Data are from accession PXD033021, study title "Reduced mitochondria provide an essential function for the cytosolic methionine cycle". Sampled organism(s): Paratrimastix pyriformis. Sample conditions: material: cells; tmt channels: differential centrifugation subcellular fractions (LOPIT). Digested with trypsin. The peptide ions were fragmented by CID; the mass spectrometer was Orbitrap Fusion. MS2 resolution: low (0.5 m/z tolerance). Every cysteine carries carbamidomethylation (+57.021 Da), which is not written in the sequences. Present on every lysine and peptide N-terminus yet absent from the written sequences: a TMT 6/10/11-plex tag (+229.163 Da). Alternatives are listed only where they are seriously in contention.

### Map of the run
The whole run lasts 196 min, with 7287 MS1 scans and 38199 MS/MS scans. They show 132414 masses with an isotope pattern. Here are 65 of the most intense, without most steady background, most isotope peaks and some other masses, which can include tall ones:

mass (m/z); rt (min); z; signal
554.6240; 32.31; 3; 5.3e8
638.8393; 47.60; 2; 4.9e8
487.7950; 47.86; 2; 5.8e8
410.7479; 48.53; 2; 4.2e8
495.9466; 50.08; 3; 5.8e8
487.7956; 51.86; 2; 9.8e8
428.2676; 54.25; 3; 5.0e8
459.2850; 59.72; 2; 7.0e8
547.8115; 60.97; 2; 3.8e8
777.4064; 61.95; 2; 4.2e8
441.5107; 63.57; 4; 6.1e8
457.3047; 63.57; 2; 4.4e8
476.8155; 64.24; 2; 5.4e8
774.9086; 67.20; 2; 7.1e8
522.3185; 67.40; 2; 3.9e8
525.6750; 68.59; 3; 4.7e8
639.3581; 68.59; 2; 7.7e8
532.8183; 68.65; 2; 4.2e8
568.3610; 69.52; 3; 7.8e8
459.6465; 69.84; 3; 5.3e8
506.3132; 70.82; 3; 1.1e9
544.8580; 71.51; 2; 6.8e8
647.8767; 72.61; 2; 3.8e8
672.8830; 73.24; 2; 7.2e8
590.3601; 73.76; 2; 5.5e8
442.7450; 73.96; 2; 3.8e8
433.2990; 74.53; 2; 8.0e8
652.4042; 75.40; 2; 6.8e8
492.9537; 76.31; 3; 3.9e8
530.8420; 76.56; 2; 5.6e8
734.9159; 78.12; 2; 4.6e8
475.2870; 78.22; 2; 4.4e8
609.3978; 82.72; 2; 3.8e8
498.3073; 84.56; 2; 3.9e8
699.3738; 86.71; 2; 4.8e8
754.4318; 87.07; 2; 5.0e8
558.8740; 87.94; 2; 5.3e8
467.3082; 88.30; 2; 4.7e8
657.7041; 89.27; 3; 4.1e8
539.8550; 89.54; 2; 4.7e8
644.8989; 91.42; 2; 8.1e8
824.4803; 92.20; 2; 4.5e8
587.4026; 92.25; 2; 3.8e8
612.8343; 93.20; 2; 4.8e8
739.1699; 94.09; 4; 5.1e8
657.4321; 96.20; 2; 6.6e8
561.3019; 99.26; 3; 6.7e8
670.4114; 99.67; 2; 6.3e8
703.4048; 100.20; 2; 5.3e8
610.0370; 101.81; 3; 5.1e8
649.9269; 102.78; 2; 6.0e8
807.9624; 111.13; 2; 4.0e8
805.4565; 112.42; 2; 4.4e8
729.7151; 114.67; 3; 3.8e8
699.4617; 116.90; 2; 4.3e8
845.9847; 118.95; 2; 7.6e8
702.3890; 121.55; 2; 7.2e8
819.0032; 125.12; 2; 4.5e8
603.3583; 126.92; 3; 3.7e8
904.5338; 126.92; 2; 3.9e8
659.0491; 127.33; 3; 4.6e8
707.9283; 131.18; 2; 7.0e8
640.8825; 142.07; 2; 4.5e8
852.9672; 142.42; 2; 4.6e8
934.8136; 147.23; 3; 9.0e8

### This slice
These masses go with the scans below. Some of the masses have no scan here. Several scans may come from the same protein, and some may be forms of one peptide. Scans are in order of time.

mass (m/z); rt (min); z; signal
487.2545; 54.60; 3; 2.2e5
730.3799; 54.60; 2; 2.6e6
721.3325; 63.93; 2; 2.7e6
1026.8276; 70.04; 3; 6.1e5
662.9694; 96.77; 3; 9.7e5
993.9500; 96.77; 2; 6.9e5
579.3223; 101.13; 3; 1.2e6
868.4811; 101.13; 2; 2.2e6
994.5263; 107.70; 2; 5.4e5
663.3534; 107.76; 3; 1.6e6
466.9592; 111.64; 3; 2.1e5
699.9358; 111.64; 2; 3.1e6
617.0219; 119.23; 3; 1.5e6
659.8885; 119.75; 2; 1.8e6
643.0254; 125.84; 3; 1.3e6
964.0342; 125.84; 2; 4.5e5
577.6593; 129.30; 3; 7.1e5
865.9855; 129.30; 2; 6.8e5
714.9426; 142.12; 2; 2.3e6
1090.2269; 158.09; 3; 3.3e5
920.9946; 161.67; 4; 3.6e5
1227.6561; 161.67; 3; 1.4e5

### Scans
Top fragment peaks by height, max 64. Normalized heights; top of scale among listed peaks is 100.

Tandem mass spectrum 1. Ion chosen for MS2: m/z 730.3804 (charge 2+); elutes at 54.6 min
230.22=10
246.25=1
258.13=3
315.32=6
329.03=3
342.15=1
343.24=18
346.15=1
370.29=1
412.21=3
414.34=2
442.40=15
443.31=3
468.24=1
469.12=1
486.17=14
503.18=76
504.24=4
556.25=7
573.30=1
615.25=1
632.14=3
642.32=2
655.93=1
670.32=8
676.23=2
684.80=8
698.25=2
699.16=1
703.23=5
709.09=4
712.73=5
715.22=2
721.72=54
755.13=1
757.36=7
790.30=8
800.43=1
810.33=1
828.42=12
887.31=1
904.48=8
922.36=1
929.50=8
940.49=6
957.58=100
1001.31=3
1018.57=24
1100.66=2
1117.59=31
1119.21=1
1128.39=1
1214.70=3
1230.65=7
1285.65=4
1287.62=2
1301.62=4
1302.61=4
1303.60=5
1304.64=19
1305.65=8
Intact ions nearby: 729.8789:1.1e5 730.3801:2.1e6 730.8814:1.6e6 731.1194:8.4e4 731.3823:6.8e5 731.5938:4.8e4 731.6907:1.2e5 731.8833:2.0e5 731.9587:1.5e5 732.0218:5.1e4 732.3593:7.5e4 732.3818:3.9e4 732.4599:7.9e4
Ranking:
* LVNNSAEPCAR - 0.99
Source protein: E3 ubiquitin-protein ligase (PAPYR_5673, A0ABQ8UGX6)
Peak labels:
230.22=10 none
246.25=1 none
258.13=3 none
315.32=6 a(1)
329.03=3 none
342.15=1 none
343.24=18 b(1)
346.15=1 none
370.29=1 none
412.21=3 none
414.34=2 none
442.40=15 b(2)
443.31=3 b(2) 13C
468.24=1 none
469.12=1 none
486.17=14 y(4)-NH3
503.18=76 y(4)
504.24=4 y(4) 13C
556.25=7 b(3)
573.30=1 none
615.25=1 none
632.14=3 y(5)
642.32=2 a(4)
655.93=1 none
670.32=8 b(4)
676.23=2 none
684.80=8 none
698.25=2 none
699.16=1 none
703.23=5 y(6)
709.09=4 none
712.73=5 none
715.22=2 none
721.72=54 precursor-H2O 2+
755.13=1 none
757.36=7 b(5)
790.30=8 y(7)
800.43=1 none
810.33=1 none
828.42=12 b(6)
887.31=1 none
904.48=8 y(8)
922.36=1 none
929.50=8 a(7)
940.49=6 b(7)-NH3
957.58=100 b(7)
1001.31=3 y(9)-NH3
1018.57=24 y(9)
1100.66=2 none
1117.59=31 y(10)
1119.21=1 none
1128.39=1 none
1214.70=3 b(9)
1230.65=7 none
1285.65=4 b(10)
1287.62=2 none
1301.62=4 none
1302.61=4 none
1303.60=5 none
1304.64=19 none
1305.65=8 none

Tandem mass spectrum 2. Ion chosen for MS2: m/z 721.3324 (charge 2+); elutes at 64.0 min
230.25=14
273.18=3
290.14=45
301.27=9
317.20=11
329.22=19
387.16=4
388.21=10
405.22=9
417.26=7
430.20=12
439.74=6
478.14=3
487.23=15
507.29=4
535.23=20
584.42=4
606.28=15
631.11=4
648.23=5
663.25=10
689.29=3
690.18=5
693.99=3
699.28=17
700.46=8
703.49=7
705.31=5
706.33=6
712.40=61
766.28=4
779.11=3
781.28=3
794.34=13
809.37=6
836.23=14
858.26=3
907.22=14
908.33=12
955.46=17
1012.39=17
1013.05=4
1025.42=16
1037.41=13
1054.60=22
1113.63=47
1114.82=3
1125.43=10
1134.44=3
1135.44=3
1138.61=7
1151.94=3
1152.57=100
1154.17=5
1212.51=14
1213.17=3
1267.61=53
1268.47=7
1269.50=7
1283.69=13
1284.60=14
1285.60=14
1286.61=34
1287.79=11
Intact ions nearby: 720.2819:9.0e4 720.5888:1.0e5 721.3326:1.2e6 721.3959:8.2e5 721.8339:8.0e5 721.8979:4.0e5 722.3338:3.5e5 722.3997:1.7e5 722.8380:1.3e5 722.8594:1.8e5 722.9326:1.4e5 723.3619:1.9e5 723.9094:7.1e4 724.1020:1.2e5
Ranking:
* SAFAGMNEDDR - 0.99
Source protein: E3 ubiquitin-protein ligase (PAPYR_5673, A0ABQ8UGX6)
Peak labels:
230.25=14 none
273.18=3 y(2)-NH3
290.14=45 y(2)
301.27=9 none
317.20=11 b(1)
329.22=19 none
387.16=4 y(3)-H2O
388.21=10 b(2)
405.22=9 y(3)
417.26=7 none
430.20=12 none
439.74=6 none
478.14=3 none
487.23=15 none
507.29=4 a(3)
535.23=20 b(3)
584.42=4 none
606.28=15 b(4)
631.11=4 y(5)-NH3
648.23=5 y(5)
663.25=10 b(5)
689.29=3 none
690.18=5 none
693.99=3 none
699.28=17 none
700.46=8 none
703.49=7 none
705.31=5 none
706.33=6 none
712.40=61 precursor-H2O 2+
766.28=4 a(6)
779.11=3 y(6)
781.28=3 none
794.34=13 b(6)
809.37=6 none
836.23=14 y(7)
858.26=3 none
907.22=14 y(8)
908.33=12 none
955.46=17 none
1012.39=17 none
1013.05=4 none
1025.42=16 none
1037.41=13 b(8)
1054.60=22 y(9)
1113.63=47 none
1114.82=3 none
1125.43=10 y(10)
1134.44=3 b(9)-H2O
1135.44=3 none
1138.61=7 none
1151.94=3 none
1152.57=100 b(9)
1154.17=5 none
1212.51=14 none
1213.17=3 none
1267.61=53 b(10)
1268.47=7 b(10) 13C
1269.50=7 none
1283.69=13 none
1284.60=14 none
1285.60=14 none
1286.61=34 none
1287.79=11 none

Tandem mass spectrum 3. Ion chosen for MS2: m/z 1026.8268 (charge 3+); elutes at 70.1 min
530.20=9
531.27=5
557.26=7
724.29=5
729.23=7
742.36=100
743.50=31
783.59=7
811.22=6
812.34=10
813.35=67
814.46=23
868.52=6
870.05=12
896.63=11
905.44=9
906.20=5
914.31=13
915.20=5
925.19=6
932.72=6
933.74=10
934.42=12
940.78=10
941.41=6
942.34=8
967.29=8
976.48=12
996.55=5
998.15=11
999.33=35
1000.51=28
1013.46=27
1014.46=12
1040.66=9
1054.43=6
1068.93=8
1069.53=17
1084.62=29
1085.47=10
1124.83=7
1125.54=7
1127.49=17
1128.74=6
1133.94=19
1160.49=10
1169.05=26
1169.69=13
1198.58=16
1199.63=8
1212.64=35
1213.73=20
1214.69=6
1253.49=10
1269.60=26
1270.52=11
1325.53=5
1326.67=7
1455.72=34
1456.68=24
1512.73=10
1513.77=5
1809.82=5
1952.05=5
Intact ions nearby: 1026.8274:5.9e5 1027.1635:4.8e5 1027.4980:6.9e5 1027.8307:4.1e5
Ranking:
* QAQGDGQVAQGGEGPEAAAQGEAPDGGLQR - 0.99
Source protein: E3 ubiquitin-protein ligase (PAPYR_5673, A0ABQ8UGX6)
Peak labels:
530.20=9 y(5)
531.27=5 none
557.26=7 b(3)
724.29=5 y(7)-H2O
729.23=7 b(5)
742.36=100 y(7)
743.50=31 y(7) 13C
783.59=7 none
811.22=6 none
812.34=10 y(17) 2+
813.35=67 y(8)
814.46=23 y(8) 13C
868.52=6 none
870.05=12 b(16) 2+
896.63=11 b(17)-H2O 2+ or y(19)-H2O 2+
905.44=9 y(19) 2+ or b(17) 2+
906.20=5 none
914.31=13 b(7)
915.20=5 b(7) 13C
925.19=6 none
932.72=6 none
933.74=10 none
934.42=12 y(20) 2+
940.78=10 b(18) 2+
941.41=6 none
942.34=8 y(9)
967.29=8 none
976.48=12 b(19) 2+
996.55=5 b(8)-NH3
998.15=11 y(21) 2+
999.33=35 y(10)
1000.51=28 none
1013.46=27 b(8)
1014.46=12 b(8) 13C
1040.66=9 b(20) 2+
1054.43=6 none
1068.93=8 b(21) 2+
1069.53=17 none
1084.62=29 b(9)
1085.47=10 b(9) 13C
1124.83=7 none
1125.54=7 none
1127.49=17 y(11)
1128.74=6 none
1133.94=19 b(22) 2+
1160.49=10 b(23)-H2O 2+ or b(23)-NH3 2+
1169.05=26 b(23) 2+
1169.69=13 none
1198.58=16 y(12)
1199.63=8 y(12) 13C
1212.64=35 b(10)
1213.73=20 b(10) 13C
1214.69=6 none
1253.49=10 none
1269.60=26 y(13) or b(11)
1270.52=11 none
1325.53=5 y(28) 2+
1326.67=7 b(12)
1455.72=34 b(13)
1456.68=24 b(13) 13C
1512.73=10 b(14)
1513.77=5 b(14) 13C
1809.82=5 none
1952.05=5 b(19)

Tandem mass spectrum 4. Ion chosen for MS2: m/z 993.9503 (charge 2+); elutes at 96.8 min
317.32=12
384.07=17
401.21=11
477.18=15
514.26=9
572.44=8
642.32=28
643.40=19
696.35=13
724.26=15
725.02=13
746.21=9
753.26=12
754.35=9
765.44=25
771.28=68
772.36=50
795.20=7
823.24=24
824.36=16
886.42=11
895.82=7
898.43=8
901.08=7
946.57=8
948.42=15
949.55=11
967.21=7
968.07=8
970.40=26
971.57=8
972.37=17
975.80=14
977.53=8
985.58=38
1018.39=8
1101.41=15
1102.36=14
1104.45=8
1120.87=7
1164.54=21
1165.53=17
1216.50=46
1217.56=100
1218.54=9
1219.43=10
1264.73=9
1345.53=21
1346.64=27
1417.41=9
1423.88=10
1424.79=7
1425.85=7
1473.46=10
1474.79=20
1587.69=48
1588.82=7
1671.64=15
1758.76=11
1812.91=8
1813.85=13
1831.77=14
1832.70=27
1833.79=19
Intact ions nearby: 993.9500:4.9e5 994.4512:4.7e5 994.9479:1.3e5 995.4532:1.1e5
Ranking:
* SCSCVFMDEAGLPER - 0.99
Source protein: E3 ubiquitin-protein ligase (PAPYR_5673, A0ABQ8UGX6)
Peak labels:
317.32=12 b(1)
384.07=17 y(3)-NH3
401.21=11 y(3)
477.18=15 b(2)
514.26=9 y(4)
572.44=8 none
642.32=28 y(6)
643.40=19 none
696.35=13 a(4)
724.26=15 b(4)
725.02=13 none
746.21=9 none
753.26=12 y(7)-H2O
754.35=9 none
765.44=25 none
771.28=68 y(7)
772.36=50 none
795.20=7 a(5)
823.24=24 b(5)
824.36=16 b(5) 13C
886.42=11 y(8)
895.82=7 none
898.43=8 none
901.08=7 none
946.57=8 none
948.42=15 none
949.55=11 none
967.21=7 none
968.07=8 none
970.40=26 b(6)
971.57=8 b(6) 13C
972.37=17 none
975.80=14 none
977.53=8 none
985.58=38 none
1018.39=8 none
1101.41=15 b(7)
1102.36=14 none
1104.45=8 none
1120.87=7 none
1164.54=21 y(10)
1165.53=17 y(10) 13C
1216.50=46 b(8)
1217.56=100 none
1218.54=9 none
1219.43=10 none
1264.73=9 none
1345.53=21 b(9)
1346.64=27 none
1417.41=9 none
1423.88=10 none
1424.79=7 none
1425.85=7 none
1473.46=10 b(11)
1474.79=20 none
1587.69=48 none
1588.82=7 none
1671.64=15 none
1758.76=11 none
1812.91=8 b(14)
1813.85=13 none
1831.77=14 none
1832.70=27 none
1833.79=19 none

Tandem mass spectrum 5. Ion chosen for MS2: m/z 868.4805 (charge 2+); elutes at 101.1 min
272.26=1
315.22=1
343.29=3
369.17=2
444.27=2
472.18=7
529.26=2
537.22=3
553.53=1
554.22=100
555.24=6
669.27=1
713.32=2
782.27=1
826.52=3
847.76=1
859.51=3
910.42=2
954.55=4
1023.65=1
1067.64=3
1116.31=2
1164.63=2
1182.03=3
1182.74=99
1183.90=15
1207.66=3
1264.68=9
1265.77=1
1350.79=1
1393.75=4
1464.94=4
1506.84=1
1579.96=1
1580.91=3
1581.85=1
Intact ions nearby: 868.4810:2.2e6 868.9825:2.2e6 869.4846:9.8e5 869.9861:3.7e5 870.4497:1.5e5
Ranking:
* LEGPSLQLDPANPR - 0.99
Source protein: E3 ubiquitin-protein ligase (PAPYR_5673, A0ABQ8UGX6)
Peak labels:
272.26=1 y(2)
315.22=1 none
343.29=3 b(1)
369.17=2 none
444.27=2 a(2)
472.18=7 b(2)
529.26=2 b(3)
537.22=3 y(5)-NH3
553.53=1 none
554.22=100 y(5)
555.24=6 y(5) 13C
669.27=1 none
713.32=2 none
782.27=1 none
826.52=3 b(6)
847.76=1 none
859.51=3 precursor-H2O 2+
910.42=2 none
954.55=4 b(7)
1023.65=1 none
1067.64=3 b(8)
1116.31=2 none
1164.63=2 b(9)-H2O
1182.03=3 none
1182.74=99 b(9)
1183.90=15 b(9) 13C
1207.66=3 y(11)
1264.68=9 y(12)
1265.77=1 y(12) 13C
1350.79=1 b(11)
1393.75=4 y(13)
1464.94=4 b(12)
1506.84=1 none
1579.96=1 none
1580.91=3 none
1581.85=1 none

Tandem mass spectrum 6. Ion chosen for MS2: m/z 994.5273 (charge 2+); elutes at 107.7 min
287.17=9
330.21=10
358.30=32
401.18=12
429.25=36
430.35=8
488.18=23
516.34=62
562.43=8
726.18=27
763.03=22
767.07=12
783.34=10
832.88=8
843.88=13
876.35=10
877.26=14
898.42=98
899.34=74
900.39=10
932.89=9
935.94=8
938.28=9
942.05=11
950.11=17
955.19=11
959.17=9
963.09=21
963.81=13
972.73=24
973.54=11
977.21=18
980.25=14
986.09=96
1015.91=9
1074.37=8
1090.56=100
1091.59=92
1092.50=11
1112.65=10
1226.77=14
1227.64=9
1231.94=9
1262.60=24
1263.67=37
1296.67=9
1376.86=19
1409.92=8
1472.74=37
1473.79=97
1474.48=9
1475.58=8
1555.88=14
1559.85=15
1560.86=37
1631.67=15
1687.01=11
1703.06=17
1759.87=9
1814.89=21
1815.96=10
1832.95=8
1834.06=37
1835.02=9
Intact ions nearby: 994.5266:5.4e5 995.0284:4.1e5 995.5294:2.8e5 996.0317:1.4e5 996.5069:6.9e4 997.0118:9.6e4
Ranking:
* GAASPLGDTLNSLQMQR - 0.99
Source protein: E3 ubiquitin-protein ligase (PAPYR_5673, A0ABQ8UGX6)
Peak labels:
287.17=9 b(1)
330.21=10 a(2)
358.30=32 b(2)
401.18=12 a(3)
429.25=36 b(3)
430.35=8 b(3) 13C
488.18=23 a(4)
516.34=62 b(4)
562.43=8 y(4)
726.18=27 b(6)
763.03=22 none
767.07=12 none
783.34=10 b(7)
832.88=8 none
843.88=13 none
876.35=10 y(7)
877.26=14 none
898.42=98 b(8)
899.34=74 none
900.39=10 none
932.89=9 none
935.94=8 none
938.28=9 none
942.05=11 none
950.11=17 none
955.19=11 none
959.17=9 none
963.09=21 none
963.81=13 none
972.73=24 none
973.54=11 none
977.21=18 none
980.25=14 none
986.09=96 none
1015.91=9 none
1074.37=8 none
1090.56=100 y(9)
1091.59=92 none
1092.50=11 none
1112.65=10 b(10)
1226.77=14 b(11)
1227.64=9 b(11) 13C
1231.94=9 none
1262.60=24 y(11)
1263.67=37 none
1296.67=9 b(12)-NH3
1376.86=19 none
1409.92=8 none
1472.74=37 y(13)
1473.79=97 none
1474.48=9 none
1475.58=8 none
1555.88=14 none
1559.85=15 y(14)
1560.86=37 none
1631.67=15 none
1687.01=11 none
1703.06=17 none
1759.87=9 none
1814.89=21 none
1815.96=10 none
1832.95=8 none
1834.06=37 none
1835.02=9 none

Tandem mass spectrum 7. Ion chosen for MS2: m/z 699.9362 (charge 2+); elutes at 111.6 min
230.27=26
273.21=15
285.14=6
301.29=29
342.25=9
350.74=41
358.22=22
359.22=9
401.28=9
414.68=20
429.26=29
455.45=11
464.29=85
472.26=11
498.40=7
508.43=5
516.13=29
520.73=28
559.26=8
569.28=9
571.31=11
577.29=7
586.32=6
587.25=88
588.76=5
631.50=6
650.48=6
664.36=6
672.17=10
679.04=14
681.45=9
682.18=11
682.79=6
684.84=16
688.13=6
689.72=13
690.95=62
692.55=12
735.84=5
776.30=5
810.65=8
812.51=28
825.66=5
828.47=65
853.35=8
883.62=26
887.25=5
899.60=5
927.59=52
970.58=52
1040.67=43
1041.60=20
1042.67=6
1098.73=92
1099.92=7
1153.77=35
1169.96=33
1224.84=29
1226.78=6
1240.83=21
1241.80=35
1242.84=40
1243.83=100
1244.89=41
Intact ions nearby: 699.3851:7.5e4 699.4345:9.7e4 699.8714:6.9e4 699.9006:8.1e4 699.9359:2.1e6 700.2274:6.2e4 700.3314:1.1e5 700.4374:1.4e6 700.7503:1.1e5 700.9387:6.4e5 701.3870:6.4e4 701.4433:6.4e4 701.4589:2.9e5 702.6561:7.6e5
Ranking:
* AGASAIQVLLAR - 0.99
Source protein: E3 ubiquitin-protein ligase (PAPYR_5673, A0ABQ8UGX6)
Peak labels:
230.27=26 none
273.21=15 a(1)
285.14=6 none
301.29=29 b(1)
342.25=9 y(3)-NH3
350.74=41 none
358.22=22 b(2)
359.22=9 y(3)
401.28=9 a(3)
414.68=20 none
429.26=29 b(3)
455.45=11 none
464.29=85 none
472.26=11 y(4)
498.40=7 b(4)-H2O
508.43=5 none
516.13=29 none
520.73=28 none
559.26=8 a(5)
569.28=9 b(5)-H2O
571.31=11 y(5)
577.29=7 none
586.32=6 none
587.25=88 b(5)
588.76=5 none
631.50=6 none
650.48=6 none
664.36=6 none
672.17=10 none
679.04=14 none
681.45=9 y(6)-H2O
682.18=11 none
682.79=6 none
684.84=16 none
688.13=6 none
689.72=13 none
690.95=62 precursor-H2O 2+
692.55=12 none
735.84=5 none
776.30=5 none
810.65=8 none
812.51=28 y(7)
825.66=5 none
828.47=65 b(7)
853.35=8 none
883.62=26 y(8)
887.25=5 none
899.60=5 a(8)
927.59=52 b(8)
970.58=52 y(9)
1040.67=43 b(9)
1041.60=20 none
1042.67=6 none
1098.73=92 y(11)
1099.92=7 y(11) 13C
1153.77=35 b(10)
1169.96=33 none
1224.84=29 b(11)
1226.78=6 none
1240.83=21 none
1241.80=35 none
1242.84=40 none
1243.83=100 none
1244.89=41 none

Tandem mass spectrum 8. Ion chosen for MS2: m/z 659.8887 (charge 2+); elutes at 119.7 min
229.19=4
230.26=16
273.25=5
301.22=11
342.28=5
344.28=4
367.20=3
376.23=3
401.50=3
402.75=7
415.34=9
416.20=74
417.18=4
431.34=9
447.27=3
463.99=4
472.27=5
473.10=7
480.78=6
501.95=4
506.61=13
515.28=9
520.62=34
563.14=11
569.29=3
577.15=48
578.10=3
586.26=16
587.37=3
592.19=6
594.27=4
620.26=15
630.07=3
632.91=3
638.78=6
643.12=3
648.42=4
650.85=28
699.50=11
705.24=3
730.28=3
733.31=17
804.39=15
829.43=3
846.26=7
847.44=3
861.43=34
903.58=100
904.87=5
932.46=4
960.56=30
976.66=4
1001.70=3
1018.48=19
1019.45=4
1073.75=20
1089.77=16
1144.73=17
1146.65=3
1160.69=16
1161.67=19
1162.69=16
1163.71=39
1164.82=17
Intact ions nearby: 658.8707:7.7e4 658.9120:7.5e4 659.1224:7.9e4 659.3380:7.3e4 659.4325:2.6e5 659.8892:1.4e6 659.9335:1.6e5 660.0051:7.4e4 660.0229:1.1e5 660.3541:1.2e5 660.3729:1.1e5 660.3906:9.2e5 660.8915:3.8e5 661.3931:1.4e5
Ranking:
* ADGFLAGVLAR - 0.99
Source protein: E3 ubiquitin-protein ligase (PAPYR_5673, A0ABQ8UGX6)
Peak labels:
229.19=4 y(2)-NH3
230.26=16 none
273.25=5 a(1)
301.22=11 b(1)
342.28=5 y(3)-NH3
344.28=4 none
367.20=3 none
376.23=3 none
401.50=3 none
402.75=7 none
415.34=9 none
416.20=74 b(2)
417.18=4 b(2) 13C
431.34=9 none
447.27=3 none
463.99=4 none
472.27=5 none
473.10=7 b(3)
480.78=6 none
501.95=4 none
506.61=13 none
515.28=9 y(5)
520.62=34 none
563.14=11 none
569.29=3 y(6)-NH3
577.15=48 none
578.10=3 none
586.26=16 y(6)
587.37=3 y(6) 13C
592.19=6 a(4)
594.27=4 none
620.26=15 b(4)
630.07=3 none
632.91=3 none
638.78=6 none
643.12=3 none
648.42=4 none
650.85=28 precursor-H2O 2+
699.50=11 y(7)
705.24=3 none
730.28=3 none
733.31=17 b(5)
804.39=15 b(6)
829.43=3 y(8)-NH3
846.26=7 none
847.44=3 none
861.43=34 b(7)
903.58=100 y(9)
904.87=5 none
932.46=4 a(8)
960.56=30 b(8)
976.66=4 none
1001.70=3 none
1018.48=19 y(10)
1019.45=4 y(10) 13C
1073.75=20 b(9)
1089.77=16 none
1144.73=17 b(10)
1146.65=3 none
1160.69=16 none
1161.67=19 none
1162.69=16 none
1163.71=39 none
1164.82=17 none

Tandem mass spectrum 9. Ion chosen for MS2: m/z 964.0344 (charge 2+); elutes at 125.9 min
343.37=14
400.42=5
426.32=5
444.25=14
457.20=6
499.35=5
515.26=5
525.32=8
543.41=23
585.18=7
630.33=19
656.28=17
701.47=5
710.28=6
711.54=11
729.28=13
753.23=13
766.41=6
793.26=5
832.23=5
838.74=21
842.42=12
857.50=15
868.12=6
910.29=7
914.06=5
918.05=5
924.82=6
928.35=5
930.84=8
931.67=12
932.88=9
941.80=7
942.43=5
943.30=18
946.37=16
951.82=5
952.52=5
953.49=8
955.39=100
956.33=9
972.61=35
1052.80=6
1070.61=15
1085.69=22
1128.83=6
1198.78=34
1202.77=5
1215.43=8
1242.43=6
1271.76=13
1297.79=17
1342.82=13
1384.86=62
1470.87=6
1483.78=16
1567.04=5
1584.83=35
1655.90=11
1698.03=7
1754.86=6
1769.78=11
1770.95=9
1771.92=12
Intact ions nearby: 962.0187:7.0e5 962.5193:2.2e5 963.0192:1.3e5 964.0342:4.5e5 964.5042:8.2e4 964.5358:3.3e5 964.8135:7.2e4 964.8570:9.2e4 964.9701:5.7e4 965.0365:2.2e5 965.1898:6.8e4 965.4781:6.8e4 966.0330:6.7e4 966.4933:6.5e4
Ranking:
* LTVSVQDLWAQGQPR - 0.99
Source protein: E3 ubiquitin-protein ligase (PAPYR_5673, A0ABQ8UGX6)
Peak labels:
343.37=14 b(1)
400.42=5 y(3)
426.32=5 b(2)-H2O
444.25=14 b(2)
457.20=6 y(4)
499.35=5 none
515.26=5 a(3)
525.32=8 b(3)-H2O
543.41=23 b(3)
585.18=7 y(5)
630.33=19 b(4)
656.28=17 y(6)
701.47=5 a(5)
710.28=6 none
711.54=11 b(5)-H2O
729.28=13 b(5)
753.23=13 none
766.41=6 none
793.26=5 y(14) 2+
832.23=5 none
838.74=21 none
842.42=12 y(7)
857.50=15 b(6)
868.12=6 none
910.29=7 none
914.06=5 none
918.05=5 none
924.82=6 none
928.35=5 none
930.84=8 none
931.67=12 none
932.88=9 none
941.80=7 none
942.43=5 none
943.30=18 none
946.37=16 none
951.82=5 none
952.52=5 none
953.49=8 none
955.39=100 none
956.33=9 none
972.61=35 b(7)
1052.80=6 none
1070.61=15 y(9)
1085.69=22 b(8)
1128.83=6 none
1198.78=34 y(10)
1202.77=5 none
1215.43=8 none
1242.43=6 none
1271.76=13 b(9)
1297.79=17 y(11)
1342.82=13 b(10)
1384.86=62 y(12)
1470.87=6 b(11)
1483.78=16 y(13)
1567.04=5 none
1584.83=35 y(14)
1655.90=11 b(13)
1698.03=7 none
1754.86=6 none
1769.78=11 none
1770.95=9 none
1771.92=12 none

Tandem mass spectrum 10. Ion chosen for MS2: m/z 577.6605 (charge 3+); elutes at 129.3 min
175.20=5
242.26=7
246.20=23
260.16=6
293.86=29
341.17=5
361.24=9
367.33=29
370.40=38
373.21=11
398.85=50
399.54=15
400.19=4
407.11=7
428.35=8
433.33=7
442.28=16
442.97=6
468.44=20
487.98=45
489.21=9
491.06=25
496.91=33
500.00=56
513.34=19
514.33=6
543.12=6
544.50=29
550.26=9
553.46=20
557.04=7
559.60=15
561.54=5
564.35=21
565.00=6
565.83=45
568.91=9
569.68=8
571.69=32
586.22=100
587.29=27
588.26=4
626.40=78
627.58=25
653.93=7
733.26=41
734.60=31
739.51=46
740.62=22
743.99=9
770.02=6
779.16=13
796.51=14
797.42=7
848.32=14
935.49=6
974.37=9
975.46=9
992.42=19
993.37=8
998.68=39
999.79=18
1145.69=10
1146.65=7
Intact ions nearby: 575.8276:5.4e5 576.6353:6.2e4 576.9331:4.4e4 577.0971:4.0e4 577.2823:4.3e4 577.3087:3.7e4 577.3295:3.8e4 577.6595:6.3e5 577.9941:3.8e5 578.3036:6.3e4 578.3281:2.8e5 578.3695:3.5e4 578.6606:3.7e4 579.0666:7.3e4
Ranking:
* VALLLGSDFPQDAR - 0.99
Source protein: E3 ubiquitin-protein ligase (PAPYR_5673, A0ABQ8UGX6)
Peak labels:
175.20=5 y(1)
242.26=7 none
246.20=23 y(2)
260.16=6 none
293.86=29 y(5) 2+
341.17=5 none
361.24=9 y(3)
367.33=29 y(6) 2+
370.40=38 b(5) 2+
373.21=11 none
398.85=50 b(6) 2+
399.54=15 none
400.19=4 b(2)
407.11=7 none
428.35=8 none
433.33=7 b(7)-H2O 2+
442.28=16 b(7) 2+
442.97=6 none
468.44=20 y(8) 2+
487.98=45 none
489.21=9 none
491.06=25 b(8)-H2O 2+
496.91=33 y(9) 2+
500.00=56 b(8) 2+
513.34=19 b(3)
514.33=6 b(3) 13C
543.12=6 none
544.50=29 none
550.26=9 none
553.46=20 y(10) 2+
557.04=7 none
559.60=15 none
561.54=5 none
564.35=21 b(9)-H2O 2+
565.00=6 none
565.83=45 none
568.91=9 none
569.68=8 none
571.69=32 precursor-H2O 3+
586.22=100 y(5)
587.29=27 y(5) 13C
588.26=4 none
626.40=78 b(4)
627.58=25 b(4) 13C
653.93=7 none
733.26=41 y(6)
734.60=31 b(12)-H2O 2+
739.51=46 b(5)
740.62=22 b(5) 13C
743.99=9 none
770.02=6 b(13)-H2O 2+
779.16=13 b(13) 2+
796.51=14 b(6)
797.42=7 b(6) 13C
848.32=14 y(7)
935.49=6 y(8)
974.37=9 none
975.46=9 none
992.42=19 y(9)
993.37=8 y(9) 13C
998.68=39 b(8)
999.79=18 b(8) 13C
1145.69=10 b(9)
1146.65=7 b(9) 13C

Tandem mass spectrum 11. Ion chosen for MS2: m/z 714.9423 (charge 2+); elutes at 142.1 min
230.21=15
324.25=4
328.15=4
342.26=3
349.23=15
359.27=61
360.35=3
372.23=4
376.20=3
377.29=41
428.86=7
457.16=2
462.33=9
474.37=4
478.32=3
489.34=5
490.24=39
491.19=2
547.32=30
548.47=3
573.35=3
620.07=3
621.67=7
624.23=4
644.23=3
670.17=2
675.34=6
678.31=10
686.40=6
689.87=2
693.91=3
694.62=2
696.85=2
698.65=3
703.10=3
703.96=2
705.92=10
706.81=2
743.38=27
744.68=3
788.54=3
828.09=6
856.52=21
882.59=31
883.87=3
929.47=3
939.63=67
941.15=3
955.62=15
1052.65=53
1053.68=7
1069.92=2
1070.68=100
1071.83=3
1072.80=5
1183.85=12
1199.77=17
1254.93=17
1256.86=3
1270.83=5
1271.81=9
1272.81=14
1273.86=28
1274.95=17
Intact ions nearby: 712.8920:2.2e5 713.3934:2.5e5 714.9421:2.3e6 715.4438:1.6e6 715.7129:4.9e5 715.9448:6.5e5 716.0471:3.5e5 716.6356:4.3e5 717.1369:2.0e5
Ranking:
* FLGPVLVDLAR - 0.99
Source protein: E3 ubiquitin-protein ligase (PAPYR_5673, A0ABQ8UGX6)
Peak labels:
230.21=15 none
324.25=4 none
328.15=4 none
342.26=3 y(3)-NH3
349.23=15 a(1)
359.27=61 y(3)
360.35=3 y(3) 13C
372.23=4 none
376.20=3 none
377.29=41 b(1)
428.86=7 none
457.16=2 y(4)-NH3
462.33=9 a(2)
474.37=4 y(4)
478.32=3 none
489.34=5 none
490.24=39 b(2)
491.19=2 b(2) 13C
547.32=30 b(3)
548.47=3 b(3) 13C
573.35=3 y(5)
620.07=3 none
621.67=7 none
624.23=4 none
644.23=3 none
670.17=2 none
675.34=6 none
678.31=10 none
686.40=6 y(6)
689.87=2 none
693.91=3 none
694.62=2 none
696.85=2 none
698.65=3 none
703.10=3 none
703.96=2 none
705.92=10 precursor-H2O 2+
706.81=2 none
743.38=27 b(5)
744.68=3 none
788.54=3 none
828.09=6 none
856.52=21 b(6)
882.59=31 y(8)
883.87=3 none
929.47=3 none
939.63=67 y(9)
941.15=3 none
955.62=15 b(7)
1052.65=53 y(10)
1053.68=7 y(10) 13C
1069.92=2 none
1070.68=100 b(8)
1071.83=3 b(8) 13C
1072.80=5 none
1183.85=12 b(9)
1199.77=17 none
1254.93=17 b(10)
1256.86=3 none
1270.83=5 none
1271.81=9 none
1272.81=14 none
1273.86=28 none
1274.95=17 none

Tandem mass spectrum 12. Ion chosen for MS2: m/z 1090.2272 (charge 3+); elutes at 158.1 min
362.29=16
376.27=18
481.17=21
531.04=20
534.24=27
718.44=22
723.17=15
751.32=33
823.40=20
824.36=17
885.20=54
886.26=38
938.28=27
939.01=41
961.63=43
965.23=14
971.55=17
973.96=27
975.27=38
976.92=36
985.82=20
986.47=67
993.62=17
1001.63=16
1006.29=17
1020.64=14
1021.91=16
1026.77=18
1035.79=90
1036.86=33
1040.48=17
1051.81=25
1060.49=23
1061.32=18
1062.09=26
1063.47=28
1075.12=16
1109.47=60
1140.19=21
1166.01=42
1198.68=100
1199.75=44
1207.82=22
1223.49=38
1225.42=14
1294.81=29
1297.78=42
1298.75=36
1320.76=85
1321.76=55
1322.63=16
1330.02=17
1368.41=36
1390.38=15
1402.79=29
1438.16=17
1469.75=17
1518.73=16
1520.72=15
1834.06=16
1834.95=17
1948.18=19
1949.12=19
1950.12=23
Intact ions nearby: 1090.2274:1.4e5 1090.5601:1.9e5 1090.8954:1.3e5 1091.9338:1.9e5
Ranking:
* TCPYPIVFLPTWEHVFLDECSAK isolated at M+1 - 0.99
Source protein: E3 ubiquitin-protein ligase (PAPYR_5673, A0ABQ8UGX6)
Peak labels:
362.29=16 none
376.27=18 y(1)
481.17=21 none
531.04=20 b(7) 2+
534.24=27 y(3)
718.44=22 none
723.17=15 none
751.32=33 b(4)
823.40=20 y(5)
824.36=17 none
885.20=54 none
886.26=38 none
938.28=27 y(6)
939.01=41 none
961.63=43 b(6)
965.23=14 none
971.55=17 none
973.96=27 none
975.27=38 none
976.92=36 none
985.82=20 none
986.47=67 b(14) 2+
993.62=17 none
1001.63=16 none
1006.29=17 none
1020.64=14 none
1021.91=16 none
1026.77=18 b(15)-H2O 2+
1035.79=90 b(15) 2+
1036.86=33 none
1040.48=17 none
1051.81=25 y(7)
1060.49=23 b(7)
1061.32=18 b(7) 13C
1062.09=26 none
1063.47=28 none
1075.12=16 none
1109.47=60 b(16) 2+
1140.19=21 none
1166.01=42 b(17) 2+
1198.68=100 y(8)
1199.75=44 y(8) 13C
1207.82=22 b(8)
1223.49=38 b(18) 2+
1225.42=14 none
1294.81=29 none
1297.78=42 y(9)
1298.75=36 y(9) 13C
1320.76=85 b(9)
1321.76=55 b(9) 13C
1322.63=16 none
1330.02=17 none
1368.41=36 none
1390.38=15 none
1402.79=29 none
1438.16=17 none
1469.75=17 none
1518.73=16 b(11)
1520.72=15 none
1834.06=16 b(13)
1834.95=17 b(13) 13C
1948.18=19 y(14)
1949.12=19 y(14) 13C
1950.12=23 none

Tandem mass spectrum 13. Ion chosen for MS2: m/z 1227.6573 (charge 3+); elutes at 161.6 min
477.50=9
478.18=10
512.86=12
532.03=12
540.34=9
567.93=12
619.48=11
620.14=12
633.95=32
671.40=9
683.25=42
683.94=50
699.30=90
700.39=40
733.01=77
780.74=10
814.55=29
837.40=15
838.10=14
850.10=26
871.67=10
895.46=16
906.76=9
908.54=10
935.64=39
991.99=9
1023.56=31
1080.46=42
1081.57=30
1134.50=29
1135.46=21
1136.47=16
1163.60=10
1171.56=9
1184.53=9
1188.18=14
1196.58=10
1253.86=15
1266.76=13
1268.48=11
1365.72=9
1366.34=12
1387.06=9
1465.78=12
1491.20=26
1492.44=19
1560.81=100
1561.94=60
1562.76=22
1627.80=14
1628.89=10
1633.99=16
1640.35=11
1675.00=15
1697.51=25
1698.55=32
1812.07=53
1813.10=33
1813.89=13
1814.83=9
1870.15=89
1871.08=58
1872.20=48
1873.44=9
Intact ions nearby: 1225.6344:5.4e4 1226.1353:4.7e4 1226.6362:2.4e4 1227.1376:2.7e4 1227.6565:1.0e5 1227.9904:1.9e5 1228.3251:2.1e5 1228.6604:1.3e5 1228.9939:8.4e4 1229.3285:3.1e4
Ranking:
* ADSPVPVGAGWVVYALPVLPTEVPEAHPEADLR - 0.99
Source protein: E3 ubiquitin-protein ligase (PAPYR_5673, A0ABQ8UGX6)
Peak labels:
477.50=9 none
478.18=10 none
512.86=12 none
532.03=12 none
540.34=9 none
567.93=12 y(10) 2+
619.48=11 none
620.14=12 none
633.95=32 b(11) 2+
671.40=9 a(5)
683.25=42 none
683.94=50 none
699.30=90 b(5)
700.39=40 none
733.01=77 none
780.74=10 none
814.55=29 b(14) 2+
837.40=15 y(7)
838.10=14 none
850.10=26 none
871.67=10 none
895.46=16 b(7)
906.76=9 b(16) 2+
908.54=10 y(8)
935.64=39 y(17) 2+
991.99=9 y(18) 2+
1023.56=31 b(9)
1080.46=42 b(10)
1081.57=30 b(10) 13C
1134.50=29 y(10)
1135.46=21 y(10) 13C
1136.47=16 none
1163.60=10 none
1171.56=9 none
1184.53=9 none
1188.18=14 none
1196.58=10 none
1253.86=15 none
1266.76=13 b(11)
1268.48=11 none
1365.72=9 b(12)
1366.34=12 none
1387.06=9 b(25) 2+
1465.78=12 none
1491.20=26 b(27) 2+
1492.44=19 none
1560.81=100 y(14)
1561.94=60 y(14) 13C
1562.76=22 none
1627.80=14 b(14)
1628.89=10 b(14) 13C
1633.99=16 none
1640.35=11 b(30) 2+
1675.00=15 none
1697.51=25 b(31) 2+
1698.55=32 none
1812.07=53 b(16)
1813.10=33 b(16) 13C
1813.89=13 none
1814.83=9 none
1870.15=89 y(17)
1871.08=58 y(17) 13C
1872.20=48 none
1873.44=9 none

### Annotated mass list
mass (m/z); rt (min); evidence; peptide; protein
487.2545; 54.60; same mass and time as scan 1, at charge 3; LVNNSAEPCAR; E3 ubiquitin-protein ligase (A0ABQ8UGX6)
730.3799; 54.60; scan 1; LVNNSAEPCAR; E3 ubiquitin-protein ligase (A0ABQ8UGX6)
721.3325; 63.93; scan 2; SAFAGMNEDDR; E3 ubiquitin-protein ligase (A0ABQ8UGX6)
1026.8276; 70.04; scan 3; QAQGDGQVAQGGEGPEAAAQGEAPDGGLQR; E3 ubiquitin-protein ligase (A0ABQ8UGX6)
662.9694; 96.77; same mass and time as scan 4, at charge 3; SCSCVFMDEAGLPER; E3 ubiquitin-protein ligase (A0ABQ8UGX6)
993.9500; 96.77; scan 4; SCSCVFMDEAGLPER; E3 ubiquitin-protein ligase (A0ABQ8UGX6)
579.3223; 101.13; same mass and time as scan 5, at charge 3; LEGPSLQLDPANPR; E3 ubiquitin-protein ligase (A0ABQ8UGX6)
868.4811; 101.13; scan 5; LEGPSLQLDPANPR; E3 ubiquitin-protein ligase (A0ABQ8UGX6)
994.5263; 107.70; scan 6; GAASPLGDTLNSLQMQR; E3 ubiquitin-protein ligase (A0ABQ8UGX6)
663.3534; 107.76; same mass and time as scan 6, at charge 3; GAASPLGDTLNSLQMQR; E3 ubiquitin-protein ligase (A0ABQ8UGX6)
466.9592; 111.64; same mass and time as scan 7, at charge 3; AGASAIQVLLAR; E3 ubiquitin-protein ligase (A0ABQ8UGX6)
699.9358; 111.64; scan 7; AGASAIQVLLAR; E3 ubiquitin-protein ligase (A0ABQ8UGX6)
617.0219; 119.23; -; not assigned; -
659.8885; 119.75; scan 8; ADGFLAGVLAR; E3 ubiquitin-protein ligase (A0ABQ8UGX6)
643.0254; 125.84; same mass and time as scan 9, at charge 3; LTVSVQDLWAQGQPR; E3 ubiquitin-protein ligase (A0ABQ8UGX6)
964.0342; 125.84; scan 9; LTVSVQDLWAQGQPR; E3 ubiquitin-protein ligase (A0ABQ8UGX6)
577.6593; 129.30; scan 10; VALLLGSDFPQDAR; E3 ubiquitin-protein ligase (A0ABQ8UGX6)
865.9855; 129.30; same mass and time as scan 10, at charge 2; VALLLGSDFPQDAR; E3 ubiquitin-protein ligase (A0ABQ8UGX6)
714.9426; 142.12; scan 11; FLGPVLVDLAR; E3 ubiquitin-protein ligase (A0ABQ8UGX6)
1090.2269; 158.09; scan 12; TCPYPIVFLPTWEHVFLDECSAK isolated at M+1; E3 ubiquitin-protein ligase (A0ABQ8UGX6)
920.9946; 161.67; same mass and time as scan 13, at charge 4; ADSPVPVGAGWVVYALPVLPTEVPEAHPEADLR; E3 ubiquitin-protein ligase (A0ABQ8UGX6)
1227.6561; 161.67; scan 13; ADSPVPVGAGWVVYALPVLPTEVPEAHPEADLR; E3 ubiquitin-protein ligase (A0ABQ8UGX6)

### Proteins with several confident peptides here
- Scans 1, 2, 3, 4, 5, 6, 7, 8, 9, 10, 11, 12 and 13: 13 peptides of E3 ubiquitin-protein ligase (PAPYR_5673, A0ABQ8UGX6). These scans cover residues 2112-2144, 2723-2737, 2958-2971, 3359-3381, 3563-3573, 3657-3686, 3983-3993, 4102-4118, 4976-4986, 5634-5644, 5653-5667, 5702-5713 and 5886-5899 of its 5991 residues.